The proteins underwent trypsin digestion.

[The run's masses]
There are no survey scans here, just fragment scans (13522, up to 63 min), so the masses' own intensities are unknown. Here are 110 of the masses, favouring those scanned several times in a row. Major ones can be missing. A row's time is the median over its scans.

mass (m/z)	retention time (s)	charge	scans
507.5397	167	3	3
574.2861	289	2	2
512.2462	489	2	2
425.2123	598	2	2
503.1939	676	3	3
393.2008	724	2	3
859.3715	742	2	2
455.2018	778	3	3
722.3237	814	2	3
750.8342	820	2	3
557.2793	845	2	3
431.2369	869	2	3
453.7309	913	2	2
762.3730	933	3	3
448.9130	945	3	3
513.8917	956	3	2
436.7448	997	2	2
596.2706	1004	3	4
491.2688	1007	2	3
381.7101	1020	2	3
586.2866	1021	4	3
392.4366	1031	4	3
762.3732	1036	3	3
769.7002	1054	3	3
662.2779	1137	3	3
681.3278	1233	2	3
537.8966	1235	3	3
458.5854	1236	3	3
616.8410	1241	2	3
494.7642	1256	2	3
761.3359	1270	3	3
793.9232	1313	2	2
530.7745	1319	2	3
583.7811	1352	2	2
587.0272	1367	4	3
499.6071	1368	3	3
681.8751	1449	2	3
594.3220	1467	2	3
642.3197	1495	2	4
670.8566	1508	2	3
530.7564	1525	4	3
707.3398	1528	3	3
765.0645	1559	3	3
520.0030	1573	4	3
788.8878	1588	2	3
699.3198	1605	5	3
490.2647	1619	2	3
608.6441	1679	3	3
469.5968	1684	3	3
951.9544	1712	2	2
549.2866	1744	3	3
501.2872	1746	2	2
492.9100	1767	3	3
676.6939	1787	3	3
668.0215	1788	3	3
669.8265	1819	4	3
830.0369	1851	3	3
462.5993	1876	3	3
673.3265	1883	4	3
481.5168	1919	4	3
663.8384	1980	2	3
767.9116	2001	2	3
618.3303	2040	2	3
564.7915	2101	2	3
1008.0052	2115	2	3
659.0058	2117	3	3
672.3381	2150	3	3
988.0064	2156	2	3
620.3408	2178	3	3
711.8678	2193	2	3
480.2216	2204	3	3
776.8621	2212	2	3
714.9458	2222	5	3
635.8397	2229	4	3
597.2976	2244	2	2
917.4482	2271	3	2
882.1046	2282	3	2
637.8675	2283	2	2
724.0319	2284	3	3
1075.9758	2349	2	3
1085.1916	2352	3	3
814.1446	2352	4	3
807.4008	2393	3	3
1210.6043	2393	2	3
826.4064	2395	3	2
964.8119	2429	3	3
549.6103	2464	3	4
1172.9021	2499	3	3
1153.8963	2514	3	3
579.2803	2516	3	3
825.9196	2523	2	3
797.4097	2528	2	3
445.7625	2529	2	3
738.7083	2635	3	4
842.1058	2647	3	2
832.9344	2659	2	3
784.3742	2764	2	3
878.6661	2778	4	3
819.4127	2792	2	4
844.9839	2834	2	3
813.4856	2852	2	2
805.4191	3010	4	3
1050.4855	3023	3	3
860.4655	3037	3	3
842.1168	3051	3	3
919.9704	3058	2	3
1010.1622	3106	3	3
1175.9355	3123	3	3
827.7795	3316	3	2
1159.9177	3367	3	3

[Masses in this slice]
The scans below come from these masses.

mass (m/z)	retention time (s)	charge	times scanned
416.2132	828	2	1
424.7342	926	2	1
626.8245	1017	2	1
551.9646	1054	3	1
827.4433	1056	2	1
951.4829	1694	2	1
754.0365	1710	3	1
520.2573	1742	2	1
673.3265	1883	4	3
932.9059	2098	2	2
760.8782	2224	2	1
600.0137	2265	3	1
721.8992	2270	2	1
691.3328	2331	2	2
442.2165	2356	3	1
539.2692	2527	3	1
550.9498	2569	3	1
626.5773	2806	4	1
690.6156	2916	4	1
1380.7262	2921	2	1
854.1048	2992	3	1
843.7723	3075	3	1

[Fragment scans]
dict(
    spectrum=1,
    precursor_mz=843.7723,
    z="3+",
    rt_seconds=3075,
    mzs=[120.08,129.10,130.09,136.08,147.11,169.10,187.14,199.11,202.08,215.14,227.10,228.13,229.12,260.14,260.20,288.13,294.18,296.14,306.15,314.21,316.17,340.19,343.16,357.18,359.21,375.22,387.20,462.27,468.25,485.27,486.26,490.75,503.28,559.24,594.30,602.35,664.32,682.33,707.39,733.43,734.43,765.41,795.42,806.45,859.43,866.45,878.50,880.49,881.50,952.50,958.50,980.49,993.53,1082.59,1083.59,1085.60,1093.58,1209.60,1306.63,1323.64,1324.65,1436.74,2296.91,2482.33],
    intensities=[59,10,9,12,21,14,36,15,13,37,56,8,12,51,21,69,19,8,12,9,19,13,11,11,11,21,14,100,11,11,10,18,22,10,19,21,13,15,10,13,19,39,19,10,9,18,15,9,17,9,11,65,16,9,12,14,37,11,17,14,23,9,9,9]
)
Identified fragments: 147.11: y1 +K; 260.20: y2 +L; 375.22: y3 +D; 503.28: y4 +Q; 602.35: y5 +V; 765.41: y6 +Y; 878.50: y7 +L; 993.53: y8 +D; 1209.60: y10 +SE; 1323.64: y11 +N; 1436.74: y12 +L; 288.13: b2 +[+26.0157]-NF; 387.20: b3 +V; 682.33: b6 +ASH; 795.42: b7 +I; 866.45: b8 +A; 980.49: b9 +N; 490.75: b9²⁺; 1093.58: b10 +I; 129.10: y1-H2O; 130.09: y1-NH3; 485.27: y4-H2O; 486.26: y4-NH3; 1306.63: y11-NH3; 859.43: y15-NH3²⁺; 664.32: b6-H2O; 260.14: a2; 359.21: a3; 952.50: a9; 202.08: internal NS; 228.13: internal NI; 229.12: internal DL; 296.14: internal ASH; 343.16: internal VQD; 357.18: internal QDL; 120.08: immonium F; 136.08: immonium Y; 1324.65: y11 M+1
Suggested sequence: [+26.0157]-NFVASHIANILNSEDLYVQDLK
Estimated probability: 90%

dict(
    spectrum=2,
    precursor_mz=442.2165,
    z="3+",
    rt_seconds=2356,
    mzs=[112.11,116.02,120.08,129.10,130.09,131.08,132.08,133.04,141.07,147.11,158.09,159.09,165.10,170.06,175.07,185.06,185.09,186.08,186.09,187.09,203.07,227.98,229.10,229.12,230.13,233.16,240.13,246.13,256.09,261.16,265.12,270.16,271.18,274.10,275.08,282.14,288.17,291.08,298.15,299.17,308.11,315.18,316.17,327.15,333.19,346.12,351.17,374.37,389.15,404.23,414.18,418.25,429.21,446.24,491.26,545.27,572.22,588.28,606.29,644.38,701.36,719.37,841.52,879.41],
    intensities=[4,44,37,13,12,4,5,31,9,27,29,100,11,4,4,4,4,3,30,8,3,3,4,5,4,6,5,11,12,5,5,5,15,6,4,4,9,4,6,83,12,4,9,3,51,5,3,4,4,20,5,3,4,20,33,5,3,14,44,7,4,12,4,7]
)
Identified fragments: 147.11: y1 +K; 333.19: y2 +W; 404.23: y3 +A; 491.26: y4 +S; 606.29: y5 +D; 719.37: y6 +L; 879.41: y7 +C[+57.0215]; 186.09: b2 +NA; 299.17: b3 +L; 446.24: b4 +F; 129.10: y1-H2O; 130.09: y1-NH3; 315.18: y2-H2O; 316.17: y2-NH3; 588.28: y5-H2O; 701.36: y6-H2O; 282.14: b3-NH3; 429.21: b4-NH3; 158.09: a2; 271.18: a3; 418.25: a4; 175.07: internal DS-CO; 185.06: internal DS-H2O; 203.07: internal DS; 229.12: internal LD; 233.16: internal LF-CO; 256.09: internal DSA-H2O; 261.16: internal LF; 274.10: internal DSA; 308.11: internal FC[+57.0215]; 389.15: internal C[+57.0215]LD; 120.08: immonium F; 133.04: immonium C(cam); 159.09: immonium W
Suggested sequence: NALFC[+57.0215]LDSAWK
Estimated probability: 99%

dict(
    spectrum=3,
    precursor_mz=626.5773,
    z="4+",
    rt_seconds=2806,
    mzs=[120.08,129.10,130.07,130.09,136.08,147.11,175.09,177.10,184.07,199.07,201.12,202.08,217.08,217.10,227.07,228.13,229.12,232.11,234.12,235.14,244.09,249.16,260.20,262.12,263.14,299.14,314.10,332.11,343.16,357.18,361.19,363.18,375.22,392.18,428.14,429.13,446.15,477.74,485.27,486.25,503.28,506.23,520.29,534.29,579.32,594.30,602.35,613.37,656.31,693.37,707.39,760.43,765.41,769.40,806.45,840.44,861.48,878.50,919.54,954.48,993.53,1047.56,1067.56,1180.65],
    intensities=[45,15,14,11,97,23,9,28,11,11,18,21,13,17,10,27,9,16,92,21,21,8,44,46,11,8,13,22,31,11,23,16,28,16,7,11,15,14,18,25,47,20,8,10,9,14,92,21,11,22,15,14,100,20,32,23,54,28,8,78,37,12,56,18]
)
Against scan 1, the neutral mass is about 26.01 Da lighter. Shared peaks include that scan's y1, y2, y3, y4, y5, y6, y7 and y8. Moved by the same mass: that scan's b2 to 262.12, b3 to 361.19, b6 to 656.31, b7 to 769.40, b8 to 840.44.
Identified fragments: 147.11: y1 +K; 260.20: y2 +L; 375.22: y3 +D; 503.28: y4 +Q; 602.35: y5 +V; 765.41: y6 +Y; 878.50: y7 +L; 993.53: y8 +D; 262.12: b2 +NF; 361.19: b3 +V; 656.31: b6 +ASH; 769.40: b7 +I; 840.44: b8 +A; 954.48: b9 +N; 477.74: b9²⁺; 1067.56: b10 +I; 534.29: b10²⁺; 1180.65: b11 +L; 129.10: y1-H2O; 130.09: y1-NH3; 485.27: y4-H2O; 486.25: y4-NH3; 234.12: a2; 184.07: internal NS-H2O; 199.07: internal SE-H2O; 201.12: internal DL-CO; 202.08: internal NS; 217.08: internal SE; 228.13: internal NI; 229.12: internal DL; 235.14: internal YV-CO; 244.09: internal QD; 263.14: internal YV; 314.10: internal SED-H2O; 332.11: internal SED; 343.16: internal VQD; 357.18: internal QDL; 392.18: internal DLY; 446.15: internal NSED; 506.23: internal YVQD; 120.08: immonium F; 136.08: immonium Y
Suggested sequence: NFVASHIANILNSEDLYVQDLK
Estimated probability: 99%

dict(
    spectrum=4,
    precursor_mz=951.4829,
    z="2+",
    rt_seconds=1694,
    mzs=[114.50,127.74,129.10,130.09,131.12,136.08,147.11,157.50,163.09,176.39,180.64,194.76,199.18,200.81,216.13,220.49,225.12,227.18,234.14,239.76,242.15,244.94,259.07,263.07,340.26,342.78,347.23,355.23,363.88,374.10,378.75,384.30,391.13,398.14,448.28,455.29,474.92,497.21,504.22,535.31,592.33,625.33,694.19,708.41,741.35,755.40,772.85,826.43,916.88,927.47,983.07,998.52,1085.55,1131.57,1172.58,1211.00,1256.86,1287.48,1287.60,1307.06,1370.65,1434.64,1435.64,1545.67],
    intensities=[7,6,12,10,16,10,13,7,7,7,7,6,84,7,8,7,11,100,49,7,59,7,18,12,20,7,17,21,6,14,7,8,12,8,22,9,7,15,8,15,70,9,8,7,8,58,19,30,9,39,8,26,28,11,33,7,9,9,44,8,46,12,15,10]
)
Identified fragments: 147.11: y1 +K; 234.14: y2 +S; 347.23: y3 +I; 448.28: y4 +T; 535.31: y5 +S; 592.33: y6 +G; 755.40: y7 +Y; 826.43: y8 +A; 927.47: y9 +T; 998.52: y10 +A; 1085.55: y11 +S; 1172.58: y12 +S; 1287.60: y13 +D; 1434.64: y14 +M[+15.9949]; 227.18: b2 +LL; 340.26: b3 +L; 129.10: y1-H2O; 130.09: y1-NH3; 216.13: y2-H2O; 1370.65: y14-CH4SO; 1545.67: y15-NH3; 772.85: y15-H2O²⁺; 199.18: a2; 242.15: internal LQ; 263.07: internal M[+15.9949]D; 355.23: internal LLQ; 391.13: internal QM[+15.9949]D; 504.22: internal LQM[+15.9949]D; 136.08: immonium Y; 1435.64: y14 M+1
Suggested sequence: LLLQM[+15.9949]DSSATAYGSTISK
Estimated probability: 99%

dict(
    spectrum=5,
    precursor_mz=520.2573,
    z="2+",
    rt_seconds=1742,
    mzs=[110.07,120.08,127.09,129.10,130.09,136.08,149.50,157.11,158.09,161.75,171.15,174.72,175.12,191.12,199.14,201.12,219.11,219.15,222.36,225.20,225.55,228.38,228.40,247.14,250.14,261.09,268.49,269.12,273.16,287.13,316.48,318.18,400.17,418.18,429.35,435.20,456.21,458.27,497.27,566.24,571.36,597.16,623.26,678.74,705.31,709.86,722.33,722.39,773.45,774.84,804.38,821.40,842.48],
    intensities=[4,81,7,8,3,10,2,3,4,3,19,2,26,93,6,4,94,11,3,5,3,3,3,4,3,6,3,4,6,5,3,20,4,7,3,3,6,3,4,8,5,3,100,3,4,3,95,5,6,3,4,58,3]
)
Identified fragments: 175.12: y1 +R; 435.20: y3 +ME; 566.24: y4 +M; 623.26: y5 +G; 722.33: y6 +V; 821.40: y7 +V; 219.11: b2 +AF; 318.18: b3 +V; 157.11: y1-H2O; 158.09: y1-NH3; 287.13: y2-NH3; 418.18: y3-NH3; 705.31: y6-NH3; 804.38: y7-NH3; 191.12: a2; 171.15: internal VV-CO; 199.14: internal VV; 219.15: internal FV-CO; 247.14: internal FV; 261.09: internal ME; 120.08: immonium F
Suggested sequence: AFVVGMMER
Estimated probability: 99%

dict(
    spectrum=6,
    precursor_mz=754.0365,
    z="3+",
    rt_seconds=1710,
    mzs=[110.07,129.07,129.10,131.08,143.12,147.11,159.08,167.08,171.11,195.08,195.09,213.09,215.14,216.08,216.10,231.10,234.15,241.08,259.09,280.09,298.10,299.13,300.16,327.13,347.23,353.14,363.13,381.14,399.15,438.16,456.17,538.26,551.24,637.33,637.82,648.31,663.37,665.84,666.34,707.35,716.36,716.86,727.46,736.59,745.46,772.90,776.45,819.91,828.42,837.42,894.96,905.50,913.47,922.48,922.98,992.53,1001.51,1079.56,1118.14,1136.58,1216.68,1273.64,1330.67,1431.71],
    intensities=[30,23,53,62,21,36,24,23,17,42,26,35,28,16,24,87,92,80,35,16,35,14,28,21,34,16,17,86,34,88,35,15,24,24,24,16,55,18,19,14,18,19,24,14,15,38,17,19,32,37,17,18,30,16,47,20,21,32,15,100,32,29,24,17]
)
Identified fragments: 147.11: y1 +K; 234.15: y2 +S; 347.23: y3 +L; 663.37: y6 +TNT; 776.45: y7 +I; 905.50: y8 +E; 992.53: y9 +S; 1079.56: y10 +S; 1136.58: y11 +G; 1273.64: y12 +H; 637.33: y12²⁺; 1330.67: y13 +G; 665.84: y13²⁺; 1431.71: y14 +T; 716.36: y14²⁺; 772.90: y15²⁺ +L; 837.42: y16²⁺ +E; 922.48: y18²⁺ +GL; 1001.51: y20²⁺ +GT; 259.09: b2 +EE; 129.10: y1-H2O; 707.35: y14-H2O²⁺; 828.42: y16-H2O²⁺; 913.47: y18-H2O²⁺; 241.08: b2-H2O; 298.10: b3-H2O; 399.15: b4-H2O; 456.17: b5-H2O; 231.10: a2; 131.08: internal GT-CO; 143.12: internal GL-CO; 159.08: internal GT; 171.11: internal GL; 195.09: internal GH; 215.14: internal LT; 216.10: internal TN; 300.16: internal GLE; 110.07: immonium H; 637.82: y12²⁺ M+1; 666.34: y13²⁺ M+1; 716.86: y14²⁺ M+1
Suggested sequence: EEGTGLELTGHGSSEITNTLSK
Estimated probability: 99%

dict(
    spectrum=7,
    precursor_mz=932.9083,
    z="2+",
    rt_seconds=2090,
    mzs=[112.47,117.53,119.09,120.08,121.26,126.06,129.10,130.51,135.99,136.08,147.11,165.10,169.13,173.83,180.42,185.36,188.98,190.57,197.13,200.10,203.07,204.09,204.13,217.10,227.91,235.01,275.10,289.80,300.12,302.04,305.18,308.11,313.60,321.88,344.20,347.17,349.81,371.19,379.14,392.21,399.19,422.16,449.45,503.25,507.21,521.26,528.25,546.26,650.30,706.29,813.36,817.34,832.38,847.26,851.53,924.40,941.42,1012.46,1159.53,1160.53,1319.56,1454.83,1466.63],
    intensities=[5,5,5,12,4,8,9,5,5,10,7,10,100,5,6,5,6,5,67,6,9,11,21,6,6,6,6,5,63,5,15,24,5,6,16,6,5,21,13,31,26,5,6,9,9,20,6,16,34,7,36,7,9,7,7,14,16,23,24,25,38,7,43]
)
Identified fragments: 147.11: y1 +K; 204.13: y2 +G; 305.18: y3 +T; 392.21: y4 +S; 521.26: y5 +E; 650.30: y6 +E; 813.36: y7 +Y; 941.42: y8 +Q; 1012.46: y9 +A; 1159.53: y10 +F; 1319.56: y11 +C[+57.0215]; 1466.63: y12 +F; 203.07: b2 +SD; 300.12: b3 +P; 399.19: b4 +V; 546.26: b5 +F; 706.29: b6 +C[+57.0215]; 924.40: b8 +FA; 129.10: y1-H2O; 503.25: y5-H2O; 528.25: b5-H2O; 371.19: a4; 169.13: internal PV-CO; 197.13: internal PV; 200.10: internal AQ; 308.11: internal FC[+57.0215]; 344.20: internal PVF; 347.17: internal FAQ; 379.14: internal C[+57.0215]FA; 422.16: internal YEE; 507.21: internal C[+57.0215]FAQ; 120.08: immonium F; 136.08: immonium Y; 1160.53: y10 M+1
Suggested sequence: SDPVFC[+57.0215]FAQYEESTGK
Estimated probability: 99%

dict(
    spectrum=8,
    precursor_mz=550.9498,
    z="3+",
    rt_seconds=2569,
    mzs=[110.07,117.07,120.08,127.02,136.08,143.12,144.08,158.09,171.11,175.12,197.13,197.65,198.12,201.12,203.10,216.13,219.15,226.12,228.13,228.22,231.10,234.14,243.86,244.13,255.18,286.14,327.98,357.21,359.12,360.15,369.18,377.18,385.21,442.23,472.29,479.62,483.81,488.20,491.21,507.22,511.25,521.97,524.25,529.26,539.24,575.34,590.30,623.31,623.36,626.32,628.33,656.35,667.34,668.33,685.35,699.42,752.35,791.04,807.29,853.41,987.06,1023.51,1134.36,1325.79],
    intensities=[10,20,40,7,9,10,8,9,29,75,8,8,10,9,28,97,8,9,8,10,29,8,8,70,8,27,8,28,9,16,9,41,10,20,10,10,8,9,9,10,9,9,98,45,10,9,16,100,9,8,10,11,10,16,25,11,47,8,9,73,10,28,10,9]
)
Identified fragments: 175.12: y1 +R; 377.18: y3 +SD; 524.25: y4 +F; 623.31: y5 +V; 752.35: y6 +E; 853.41: y7 +T; 1023.51: y9 +GI; 244.13: b2 +[+57.0215]-SV; 357.21: b3 +L; 529.26: b5 +GD; 628.33: b6 +V; 685.35: b7 +G; 158.09: y1-NH3; 360.15: y3-NH3; 507.22: y4-NH3; 226.12: b2-H2O; 511.25: b5-H2O; 667.34: b7-H2O; 117.07: a1; 216.13: a2; 143.12: internal LG-CO; 171.11: internal LG; 203.10: internal TE-CO; 231.10: internal TE; 286.14: internal LGD; 385.21: internal VLGD; 120.08: immonium F
Suggested sequence: [+57.0215]-SVLGDVGITEVFSDR
Estimated probability: 70%

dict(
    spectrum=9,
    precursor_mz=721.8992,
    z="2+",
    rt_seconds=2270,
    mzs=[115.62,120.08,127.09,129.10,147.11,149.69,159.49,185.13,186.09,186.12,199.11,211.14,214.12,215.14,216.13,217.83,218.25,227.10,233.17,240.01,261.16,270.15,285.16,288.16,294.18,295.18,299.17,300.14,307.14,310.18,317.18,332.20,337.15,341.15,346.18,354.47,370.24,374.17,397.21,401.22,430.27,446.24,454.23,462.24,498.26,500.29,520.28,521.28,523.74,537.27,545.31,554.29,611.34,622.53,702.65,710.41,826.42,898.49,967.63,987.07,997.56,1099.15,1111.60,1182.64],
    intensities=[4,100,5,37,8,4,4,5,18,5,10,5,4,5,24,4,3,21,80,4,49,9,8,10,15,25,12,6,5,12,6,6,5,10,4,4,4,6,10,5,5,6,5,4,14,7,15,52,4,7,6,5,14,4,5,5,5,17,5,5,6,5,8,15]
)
Identified fragments: 310.18: y2 +KY; 397.21: y3 +S; 498.26: y4 +T; 611.34: y5 +L; 710.41: y6 +V; 898.49: y8 +ST; 997.56: y9 +V; 1111.60: y10 +N; 1182.64: y11 +A; 261.16: b2 +FL; 332.20: b3 +A; 446.24: b4 +N; 545.31: b5 +V; 233.17: a2; 185.13: internal LA; 186.09: internal AN; 186.12: internal NV-CO; 214.12: internal NV; 215.14: internal LT; 216.13: internal SK; 270.15: internal VST-H2O; 285.16: internal ANV; 288.16: internal VST; 299.17: internal LAN; 317.18: internal TSK; 430.27: internal LTSK; 120.08: immonium F
Suggested sequence: FLANVSTVLTSKY
Estimated probability: 99%

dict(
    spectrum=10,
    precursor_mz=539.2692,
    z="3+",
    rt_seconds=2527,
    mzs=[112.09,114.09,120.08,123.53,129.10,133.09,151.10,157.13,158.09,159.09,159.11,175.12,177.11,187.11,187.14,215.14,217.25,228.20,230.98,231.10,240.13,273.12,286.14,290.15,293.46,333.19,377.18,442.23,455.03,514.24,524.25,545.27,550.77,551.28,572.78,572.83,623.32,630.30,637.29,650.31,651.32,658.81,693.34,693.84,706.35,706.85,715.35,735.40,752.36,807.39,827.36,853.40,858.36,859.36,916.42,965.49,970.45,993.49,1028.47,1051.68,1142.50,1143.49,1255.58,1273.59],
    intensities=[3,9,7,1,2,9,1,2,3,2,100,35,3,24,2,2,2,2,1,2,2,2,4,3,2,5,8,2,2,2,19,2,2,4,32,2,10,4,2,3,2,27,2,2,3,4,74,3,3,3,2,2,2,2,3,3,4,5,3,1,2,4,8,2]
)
Identified fragments: 175.12: y1 +R; 290.15: y2 +D; 377.18: y3 +S; 524.25: y4 +F; 623.32: y5 +V; 752.36: y6 +E; 853.40: y7 +T; 630.30: y11²⁺; 658.81: y12²⁺ +G; 715.35: y13²⁺ +L; 187.11: b2 +SV; 650.31: b7; 993.49: b10 +ITE; 158.09: y1-NH3; 273.12: y2-NH3; 706.35: y13-H2O²⁺; 159.11: a2; 965.49: a10; 187.14: internal IT-CO; 215.14: internal IT; 231.10: internal TE; 112.09: immonium R-NH3; 120.08: immonium F; 706.85: y13-H2O²⁺ M+1
Suggested sequence: SVLGDVGITEVFSDR and a sodium ion in place of a proton (+21.982 Da), position not fixed by the fragments
Estimated probability: 90%

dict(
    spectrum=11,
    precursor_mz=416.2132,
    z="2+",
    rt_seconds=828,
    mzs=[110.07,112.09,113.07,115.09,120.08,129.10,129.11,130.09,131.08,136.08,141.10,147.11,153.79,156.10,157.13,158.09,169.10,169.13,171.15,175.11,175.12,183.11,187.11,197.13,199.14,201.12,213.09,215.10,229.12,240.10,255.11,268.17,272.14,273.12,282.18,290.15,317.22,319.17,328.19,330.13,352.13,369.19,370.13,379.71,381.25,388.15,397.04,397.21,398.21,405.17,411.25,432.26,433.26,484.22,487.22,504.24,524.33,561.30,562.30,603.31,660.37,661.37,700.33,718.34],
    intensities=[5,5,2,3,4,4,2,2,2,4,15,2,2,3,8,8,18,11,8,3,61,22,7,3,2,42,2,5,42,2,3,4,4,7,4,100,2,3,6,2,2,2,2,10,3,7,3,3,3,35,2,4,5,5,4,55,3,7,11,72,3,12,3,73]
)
Identified fragments: 175.12: y1 +R; 290.15: y2 +D; 405.17: y3 +D; 504.24: y4 +V; 603.31: y5 +V; 718.34: y6 +D; 229.12: b2 +LD; 328.19: b3 +V; 158.09: y1-NH3; 272.14: y2-H2O; 273.12: y2-NH3; 388.15: y3-NH3; 487.22: y4-NH3; 700.33: y6-H2O; 201.12: a2; 171.15: internal VV-CO; 187.11: internal DV-CO; 199.14: internal VV; 215.10: internal DV; 330.13: internal VDD; 112.09: immonium R-NH3; 129.11: immonium R
Suggested sequence: LDVVDDR
Estimated probability: 99%
Likely interfering peptide: RDPDPNSAEC[+57.0215]LHVR (4+), giving 369.19: b3; 411.25: y3; 484.22: b4; 524.33: y4

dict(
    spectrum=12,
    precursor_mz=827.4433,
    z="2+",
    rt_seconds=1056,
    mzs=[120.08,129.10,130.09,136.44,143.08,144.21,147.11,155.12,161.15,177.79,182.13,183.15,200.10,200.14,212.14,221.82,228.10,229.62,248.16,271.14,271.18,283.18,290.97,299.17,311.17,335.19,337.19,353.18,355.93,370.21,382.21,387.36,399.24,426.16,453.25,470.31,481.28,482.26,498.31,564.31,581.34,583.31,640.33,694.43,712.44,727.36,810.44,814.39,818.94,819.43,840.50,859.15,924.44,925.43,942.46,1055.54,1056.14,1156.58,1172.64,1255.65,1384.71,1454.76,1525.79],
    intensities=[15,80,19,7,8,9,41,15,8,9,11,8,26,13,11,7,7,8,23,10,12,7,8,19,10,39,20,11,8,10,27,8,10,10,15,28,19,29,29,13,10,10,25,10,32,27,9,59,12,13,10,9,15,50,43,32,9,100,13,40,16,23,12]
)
Identified fragments: 147.11: y1 +K; 248.16: y2 +T; 335.19: y3 +S; 482.26: y4 +F; 583.31: y5 +T; 640.33: y6 +G; 727.36: y7 +S; 814.39: y8 +S; 942.46: y9 +Q; 1055.54: y10 +I; 1156.58: y11 +T; 1255.65: y12 +V; 1454.76: y14 +AQ; 1525.79: y15 +A; 200.14: b2 +KA; 271.18: b3 +A; 399.24: b4 +Q; 498.31: b5 +V; 712.44: b7 +TI; 840.50: b8 +Q; 1172.64: b12; 129.10: y1-H2O; 130.09: y1-NH3; 924.44: y9-H2O; 925.43: y9-NH3; 182.13: b2-H2O; 382.21: b4-NH3; 481.28: b5-NH3; 581.34: b6-H2O; 694.43: b7-H2O; 470.31: a5; 818.94: p-NH3²⁺; 143.08: internal AA; 200.10: internal AQ; 271.14: internal AAQ; 299.17: internal AQV; 370.21: internal AAQV; 120.08: immonium F
Suggested sequence: KAAQVTIQSSGTFSTK
Estimated probability: 99%

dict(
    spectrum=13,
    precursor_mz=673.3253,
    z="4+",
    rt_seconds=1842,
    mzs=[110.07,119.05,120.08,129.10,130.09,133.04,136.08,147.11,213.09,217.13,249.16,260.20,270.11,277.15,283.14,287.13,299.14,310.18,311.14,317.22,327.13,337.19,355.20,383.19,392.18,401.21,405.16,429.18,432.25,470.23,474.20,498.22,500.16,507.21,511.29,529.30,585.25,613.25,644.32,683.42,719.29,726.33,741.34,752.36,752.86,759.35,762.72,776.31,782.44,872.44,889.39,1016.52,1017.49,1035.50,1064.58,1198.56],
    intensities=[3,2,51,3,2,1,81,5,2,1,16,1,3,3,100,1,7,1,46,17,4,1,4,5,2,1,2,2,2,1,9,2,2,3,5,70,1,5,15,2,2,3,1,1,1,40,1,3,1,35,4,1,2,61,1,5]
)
Identified fragments: 147.11: y1 +K; 310.18: y2 +Y; 782.44: y6; 1064.58: y9 +PAN; 762.72: y20³⁺; 405.16: b3 +C[+57.0215]PF; 129.10: y1-H2O; 130.09: y1-NH3; 889.39: b16-NH3²⁺; 133.04: a1; 110.07: immonium H; 120.08: immonium F; 136.08: immonium Y
Suggested sequence: C[+57.0215]PFPSRPDN[+0.9840]GFVNHPANPVLYYK
Estimated probability: 45%
Lower-ranked matches: C[+57.0215]PFPSRPDNGFVN[+0.9840]HPANPVLYYK, probability 10%
Localization is not certain.

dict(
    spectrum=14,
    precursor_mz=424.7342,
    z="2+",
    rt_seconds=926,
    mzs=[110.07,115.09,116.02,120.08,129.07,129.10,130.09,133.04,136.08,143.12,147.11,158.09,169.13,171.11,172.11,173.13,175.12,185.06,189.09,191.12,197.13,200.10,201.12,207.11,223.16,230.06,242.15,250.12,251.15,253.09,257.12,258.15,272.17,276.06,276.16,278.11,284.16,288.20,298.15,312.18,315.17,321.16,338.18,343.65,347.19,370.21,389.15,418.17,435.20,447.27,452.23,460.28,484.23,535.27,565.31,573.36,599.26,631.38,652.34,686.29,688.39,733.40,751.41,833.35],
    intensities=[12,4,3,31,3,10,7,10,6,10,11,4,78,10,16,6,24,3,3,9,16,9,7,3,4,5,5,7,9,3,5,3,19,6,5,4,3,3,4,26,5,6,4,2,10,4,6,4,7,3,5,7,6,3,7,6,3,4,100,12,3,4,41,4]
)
Identified fragments: 175.12: y1 +R; 338.18: y2 +Y; 452.23: y3 +N; 565.31: y4 +I; 652.34: y5 +S; 751.41: y6 +V; 197.13: b2 +PV; 284.16: b3 +S; 158.09: y1-NH3; 321.16: y2-NH3; 435.20: y3-NH3; 733.40: y6-H2O; 169.13: a2; 173.13: internal SI-CO; 201.12: internal SI; 250.12: internal NY-CO; 278.11: internal NY; 315.17: internal SIN; 136.08: immonium Y
Suggested sequence: PVSINYR
Estimated probability: 99%

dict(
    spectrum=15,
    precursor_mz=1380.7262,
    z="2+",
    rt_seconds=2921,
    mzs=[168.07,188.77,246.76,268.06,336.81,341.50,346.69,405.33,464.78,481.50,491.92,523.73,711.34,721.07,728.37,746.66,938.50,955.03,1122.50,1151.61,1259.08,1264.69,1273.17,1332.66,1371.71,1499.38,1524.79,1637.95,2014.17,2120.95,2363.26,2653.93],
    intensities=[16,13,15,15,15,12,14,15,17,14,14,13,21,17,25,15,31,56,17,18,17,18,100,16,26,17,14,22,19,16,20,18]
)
Identified fragments: 728.37: y6; 938.50: y8 +PI; 1151.61: y10 +NV; 1264.69: y11 +L; 1637.95: y14 +FIL; 955.03: y16²⁺ +RD; 1273.17: y22²⁺; 1122.50: b10; 711.34: y6-NH3; 1371.71: p-NH3²⁺
Suggested sequence: VDFSLSSDRDFILLNVPIPQEQAR via the M+1 peak
Estimated probability: 90%

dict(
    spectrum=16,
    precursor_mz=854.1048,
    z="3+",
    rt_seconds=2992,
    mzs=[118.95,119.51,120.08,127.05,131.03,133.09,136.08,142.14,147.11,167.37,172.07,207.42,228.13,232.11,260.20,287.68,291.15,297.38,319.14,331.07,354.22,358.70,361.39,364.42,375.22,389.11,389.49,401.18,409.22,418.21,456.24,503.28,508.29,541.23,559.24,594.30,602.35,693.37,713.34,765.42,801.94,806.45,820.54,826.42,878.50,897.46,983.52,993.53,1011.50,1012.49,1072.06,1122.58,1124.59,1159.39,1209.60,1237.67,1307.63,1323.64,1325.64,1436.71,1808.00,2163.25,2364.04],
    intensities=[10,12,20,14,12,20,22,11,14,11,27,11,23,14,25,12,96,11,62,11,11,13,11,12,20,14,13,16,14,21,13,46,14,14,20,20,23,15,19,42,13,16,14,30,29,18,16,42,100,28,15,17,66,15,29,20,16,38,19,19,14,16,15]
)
Compared with scan 3, this peptide measures about 57.01 Da heavier. Shared peaks include that scan's y1, y2, y3, y4, y5, y6, y7 and y8. Moved by the same mass: scan 3's b2 to 319.14, b3 to 418.21, b6 to 713.34, b7 to 826.42, b8 to 897.46.
Identified fragments: 147.11: y1 +K; 260.20: y2 +L; 375.22: y3 +D; 503.28: y4 +Q; 602.35: y5 +V; 765.42: y6 +Y; 878.50: y7 +L; 993.53: y8 +D; 1122.58: y9 +E; 1209.60: y10 +S; 1323.64: y11 +N; 1072.06: y19²⁺; 172.07: b1 +[+57.0215]-N; 319.14: b2 +F; 418.21: b3 +V; 713.34: b6 +ASH; 826.42: b7 +I; 897.46: b8 +A; 1011.50: b9 +N; 1124.59: b10 +I; 1237.67: b11 +L; 401.18: b3-NH3; 291.15: a2; 228.13: internal NI; 409.22: internal ASHI; 456.24: internal VQDL; 120.08: immonium F; 136.08: immonium Y
Suggested sequence: [+57.0215]-NFVASHIANILNSEDLYVQDLK
Estimated probability: 85%

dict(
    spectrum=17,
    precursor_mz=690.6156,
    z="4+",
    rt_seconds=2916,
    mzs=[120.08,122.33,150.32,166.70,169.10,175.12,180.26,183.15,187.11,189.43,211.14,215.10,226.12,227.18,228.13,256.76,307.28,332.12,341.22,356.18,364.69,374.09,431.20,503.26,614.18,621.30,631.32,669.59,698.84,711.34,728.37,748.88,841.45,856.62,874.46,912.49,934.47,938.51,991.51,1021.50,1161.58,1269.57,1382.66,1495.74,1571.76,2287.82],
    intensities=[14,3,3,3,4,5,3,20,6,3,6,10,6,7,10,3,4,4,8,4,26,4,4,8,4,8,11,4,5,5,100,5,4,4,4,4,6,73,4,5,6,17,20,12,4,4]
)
Identified fragments: 175.12: y1 +R; 503.26: y4 +EQA; 631.32: y5 +Q; 728.37: y6 +P; 364.69: y6²⁺; 841.45: y7 +I; 938.51: y8 +P; 215.10: b2 +VD; 1269.57: b11; 1382.66: b12 +I; 1495.74: b13 +L; 711.34: y6-NH3; 356.18: y6-NH3²⁺; 431.20: b4-H2O; 187.11: a2; 183.15: internal PI-CO; 211.14: internal PI; 226.12: internal PQ; 227.18: internal IL; 228.13: internal LN; 341.22: internal LLN; 120.08: immonium F
Suggested sequence: VDFSLSSDRDFILLNVPIPQEQAR
Estimated probability: 90%

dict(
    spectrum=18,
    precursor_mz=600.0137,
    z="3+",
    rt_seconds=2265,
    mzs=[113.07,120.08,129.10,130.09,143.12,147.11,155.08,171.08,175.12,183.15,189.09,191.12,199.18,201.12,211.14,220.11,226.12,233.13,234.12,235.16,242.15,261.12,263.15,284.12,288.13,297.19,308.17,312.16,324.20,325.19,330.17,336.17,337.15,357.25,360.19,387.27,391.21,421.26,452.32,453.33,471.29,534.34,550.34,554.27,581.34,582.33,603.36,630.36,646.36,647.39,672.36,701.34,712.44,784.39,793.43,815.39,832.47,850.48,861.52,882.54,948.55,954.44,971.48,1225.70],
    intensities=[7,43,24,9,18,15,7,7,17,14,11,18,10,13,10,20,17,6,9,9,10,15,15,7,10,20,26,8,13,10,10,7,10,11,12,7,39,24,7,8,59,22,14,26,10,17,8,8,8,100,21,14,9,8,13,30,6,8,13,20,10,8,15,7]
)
Identified fragments: 175.12: y1 +R; 387.27: y3 +VL; 550.34: y4 +Y; 647.39: y5 +P; 324.20: y5²⁺; 861.52: y7 +TI; 948.55: y8 +S; 308.17: b2 +[+57.0215]-IH; 421.26: b3 +L; 534.34: b4 +I; 850.48: b7 +STQ; 630.36: y5-NH3; 603.36: b5-H2O; 832.47: b7-H2O; 143.12: a1; 360.19: internal PYV
Suggested sequence: [+57.0215]-IHLISTQSTIPYVLR
Estimated probability: 45%
Lower-ranked matches: IH[+57.0215]LISTQSTIPYVLR, probability 25%
Localization is not certain.

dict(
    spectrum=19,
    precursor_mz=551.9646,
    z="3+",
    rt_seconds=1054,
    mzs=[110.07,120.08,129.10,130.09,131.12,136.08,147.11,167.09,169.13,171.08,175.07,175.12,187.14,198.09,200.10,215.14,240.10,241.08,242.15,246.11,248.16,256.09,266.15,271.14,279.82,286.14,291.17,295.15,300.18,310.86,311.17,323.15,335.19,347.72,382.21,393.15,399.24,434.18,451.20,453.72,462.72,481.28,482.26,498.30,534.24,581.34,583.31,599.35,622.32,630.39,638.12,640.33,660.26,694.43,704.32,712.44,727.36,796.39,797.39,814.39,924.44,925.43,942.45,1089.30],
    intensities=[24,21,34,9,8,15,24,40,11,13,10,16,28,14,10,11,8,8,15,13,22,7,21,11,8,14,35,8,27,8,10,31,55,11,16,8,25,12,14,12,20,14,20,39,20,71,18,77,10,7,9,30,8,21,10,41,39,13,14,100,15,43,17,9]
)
The same neutral mass as scan 12, at another charge and at about the same time. Shared peaks include scan 12's y2, y3, y4, y5, y6, y7, y8 and y9.
Identified fragments: 147.11: y1 +K; 248.16: y2 +T; 335.19: y3 +S; 482.26: y4 +F; 583.31: y5 +T; 640.33: y6 +G; 727.36: y7 +S; 814.39: y8 +S; 942.45: y9 +Q; 399.24: b4; 498.30: b5 +V; 599.35: b6 +T; 300.18: b6²⁺; 712.44: b7 +I; 129.10: y1-H2O; 130.09: y1-NH3; 622.32: y6-H2O; 924.44: y9-H2O; 925.43: y9-NH3; 462.72: y9-H2O²⁺; 382.21: b4-NH3; 481.28: b5-NH3; 581.34: b6-H2O; 291.17: b6-H2O²⁺; 694.43: b7-H2O; 347.72: b7-H2O²⁺; 175.07: internal SS; 187.14: internal TI-CO; 200.10: internal AQ; 215.14: internal TI; 242.15: internal IQ; 246.11: internal SGT; 271.14: internal AAQ; 120.08: immonium F
Suggested sequence: KAAQVTIQSSGTFSTK
Estimated probability: 99%

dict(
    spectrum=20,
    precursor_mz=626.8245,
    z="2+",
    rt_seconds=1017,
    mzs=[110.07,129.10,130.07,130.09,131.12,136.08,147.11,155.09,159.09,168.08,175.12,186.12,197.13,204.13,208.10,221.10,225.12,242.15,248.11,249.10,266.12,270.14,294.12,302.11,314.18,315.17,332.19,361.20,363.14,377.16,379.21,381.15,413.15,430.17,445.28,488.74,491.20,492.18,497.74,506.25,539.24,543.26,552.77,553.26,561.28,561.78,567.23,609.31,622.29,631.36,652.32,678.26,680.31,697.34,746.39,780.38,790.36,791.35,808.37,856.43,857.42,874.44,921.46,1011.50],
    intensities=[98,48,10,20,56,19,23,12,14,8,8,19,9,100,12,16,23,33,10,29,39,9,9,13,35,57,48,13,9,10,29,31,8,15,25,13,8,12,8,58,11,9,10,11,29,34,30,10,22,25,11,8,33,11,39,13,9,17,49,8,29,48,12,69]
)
Identified fragments: 147.11: y1 +K; 204.13: y2 +G; 332.19: y3 +Q; 445.28: y4 +L; 631.36: y5 +W; 746.39: y6 +D; 874.44: y7 +Q; 1011.50: y8 +H; 506.25: y8²⁺; 242.15: b2 +IQ; 379.21: b3 +H; 622.29: b5 +QD; 808.37: b6 +W; 921.46: b7 +L; 129.10: y1-H2O; 130.09: y1-NH3; 186.12: y2-H2O; 314.18: y3-H2O; 315.17: y3-NH3; 856.43: y7-H2O; 857.42: y7-NH3; 497.74: y8-NH3²⁺; 561.28: y9-H2O²⁺; 561.78: y9-NH3²⁺; 225.12: b2-NH3; 361.20: b3-H2O; 790.36: b6-H2O; 791.35: b6-NH3; 780.38: a6; 266.12: internal QH; 302.11: internal DW; 381.15: internal HQD; 430.17: internal QDW; 543.26: internal QDWL; 567.23: internal HQDW; 110.07: immonium H; 159.09: immonium W
Suggested sequence: IQHQDWLQGK
Estimated probability: 99%

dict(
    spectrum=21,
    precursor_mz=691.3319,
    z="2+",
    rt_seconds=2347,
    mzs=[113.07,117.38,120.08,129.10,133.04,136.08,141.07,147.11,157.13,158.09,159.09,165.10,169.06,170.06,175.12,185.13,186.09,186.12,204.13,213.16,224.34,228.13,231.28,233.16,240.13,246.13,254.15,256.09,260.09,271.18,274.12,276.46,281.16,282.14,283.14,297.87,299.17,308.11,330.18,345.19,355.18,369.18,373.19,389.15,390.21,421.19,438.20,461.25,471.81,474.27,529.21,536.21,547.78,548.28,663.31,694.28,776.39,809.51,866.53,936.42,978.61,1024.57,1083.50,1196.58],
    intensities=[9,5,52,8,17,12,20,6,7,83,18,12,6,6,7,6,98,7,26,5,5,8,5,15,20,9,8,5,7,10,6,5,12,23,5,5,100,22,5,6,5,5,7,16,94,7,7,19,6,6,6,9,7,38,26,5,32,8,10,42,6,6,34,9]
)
Identified fragments: no assignments
Suggested sequence: unknown

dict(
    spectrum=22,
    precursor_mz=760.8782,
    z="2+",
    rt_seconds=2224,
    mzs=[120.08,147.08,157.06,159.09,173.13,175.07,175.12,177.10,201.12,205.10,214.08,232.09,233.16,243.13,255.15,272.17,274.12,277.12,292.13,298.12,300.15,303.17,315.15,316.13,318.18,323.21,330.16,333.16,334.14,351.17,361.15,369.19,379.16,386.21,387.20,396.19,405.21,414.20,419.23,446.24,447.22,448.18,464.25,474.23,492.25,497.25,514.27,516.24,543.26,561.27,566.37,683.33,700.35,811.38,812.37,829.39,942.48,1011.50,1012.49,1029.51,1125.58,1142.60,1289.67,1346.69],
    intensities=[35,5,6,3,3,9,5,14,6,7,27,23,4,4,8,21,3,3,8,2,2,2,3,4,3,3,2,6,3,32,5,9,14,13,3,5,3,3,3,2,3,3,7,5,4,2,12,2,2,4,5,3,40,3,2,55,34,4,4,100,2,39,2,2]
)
Identified fragments: 175.12: y1 +R; 272.17: y2 +P; 386.21: y3 +N; 514.27: y4 +Q; 700.35: y5 +W; 829.39: y6 +E; 942.48: y7 +I; 1029.51: y8 +S; 1142.60: y9 +L; 1289.67: y10 +F; 1346.69: y11 +G; 175.07: b2 +SS; 232.09: b3 +G; 379.16: b4 +F; 492.25: b5 +L; 255.15: y2-NH3; 369.19: y3-NH3; 497.25: y4-NH3; 683.33: y5-NH3; 811.38: y6-H2O; 812.37: y6-NH3; 1011.50: y8-H2O; 1012.49: y8-NH3; 1125.58: y9-NH3; 157.06: b2-H2O; 214.08: b3-H2O; 361.15: b4-H2O; 474.23: b5-H2O; 561.27: b6-H2O; 147.08: a2; 351.17: a4; 464.25: a5; 173.13: internal LS-CO; 177.10: internal GF-CO; 201.12: internal LS; 205.10: internal GF; 243.13: internal IE; 274.12: internal SGF-H2O; 292.13: internal SGF; 298.12: internal EW-H2O; 315.15: internal WQ; 316.13: internal EW; 318.18: internal GFL; 330.16: internal SIE; 405.21: internal SGFL; 516.24: internal SIEW; 120.08: immonium F; 159.09: immonium W
Suggested sequence: SSGFLSIEWQNPR
Estimated probability: 99%

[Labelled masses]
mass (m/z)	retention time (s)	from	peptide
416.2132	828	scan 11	LDVVDDR
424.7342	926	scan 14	PVSINYR
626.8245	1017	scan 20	IQHQDWLQGK
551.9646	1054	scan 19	KAAQVTIQSSGTFSTK
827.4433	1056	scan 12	KAAQVTIQSSGTFSTK
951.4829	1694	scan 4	LLLQM[+15.9949]DSSATAYGSTISK
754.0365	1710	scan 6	EEGTGLELTGHGSSEITNTLSK
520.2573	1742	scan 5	AFVVGMMER
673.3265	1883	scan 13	C[+57.0215]PFPSRPDN[+0.9840]GFVNHPANPVLYYK (only a guess)
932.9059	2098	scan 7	SDPVFC[+57.0215]FAQYEESTGK
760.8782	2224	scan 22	SSGFLSIEWQNPR
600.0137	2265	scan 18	[+57.0215]-IHLISTQSTIPYVLR (only a guess)
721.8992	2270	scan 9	FLANVSTVLTSKY
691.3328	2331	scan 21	not assigned
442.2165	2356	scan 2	NALFC[+57.0215]LDSAWK
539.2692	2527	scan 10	SVLGDVGITEVFSDR plus a sodium ion in place of a proton (+21.982 Da), site not determined
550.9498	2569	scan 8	[+57.0215]-SVLGDVGITEVFSDR (uncertain)
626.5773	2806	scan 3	NFVASHIANILNSEDLYVQDLK
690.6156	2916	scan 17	VDFSLSSDRDFILLNVPIPQEQAR
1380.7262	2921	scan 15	VDFSLSSDRDFILLNVPIPQEQAR via the M+1 peak
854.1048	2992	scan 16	[+57.0215]-NFVASHIANILNSEDLYVQDLK
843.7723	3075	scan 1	[+26.0157]-NFVASHIANILNSEDLYVQDLK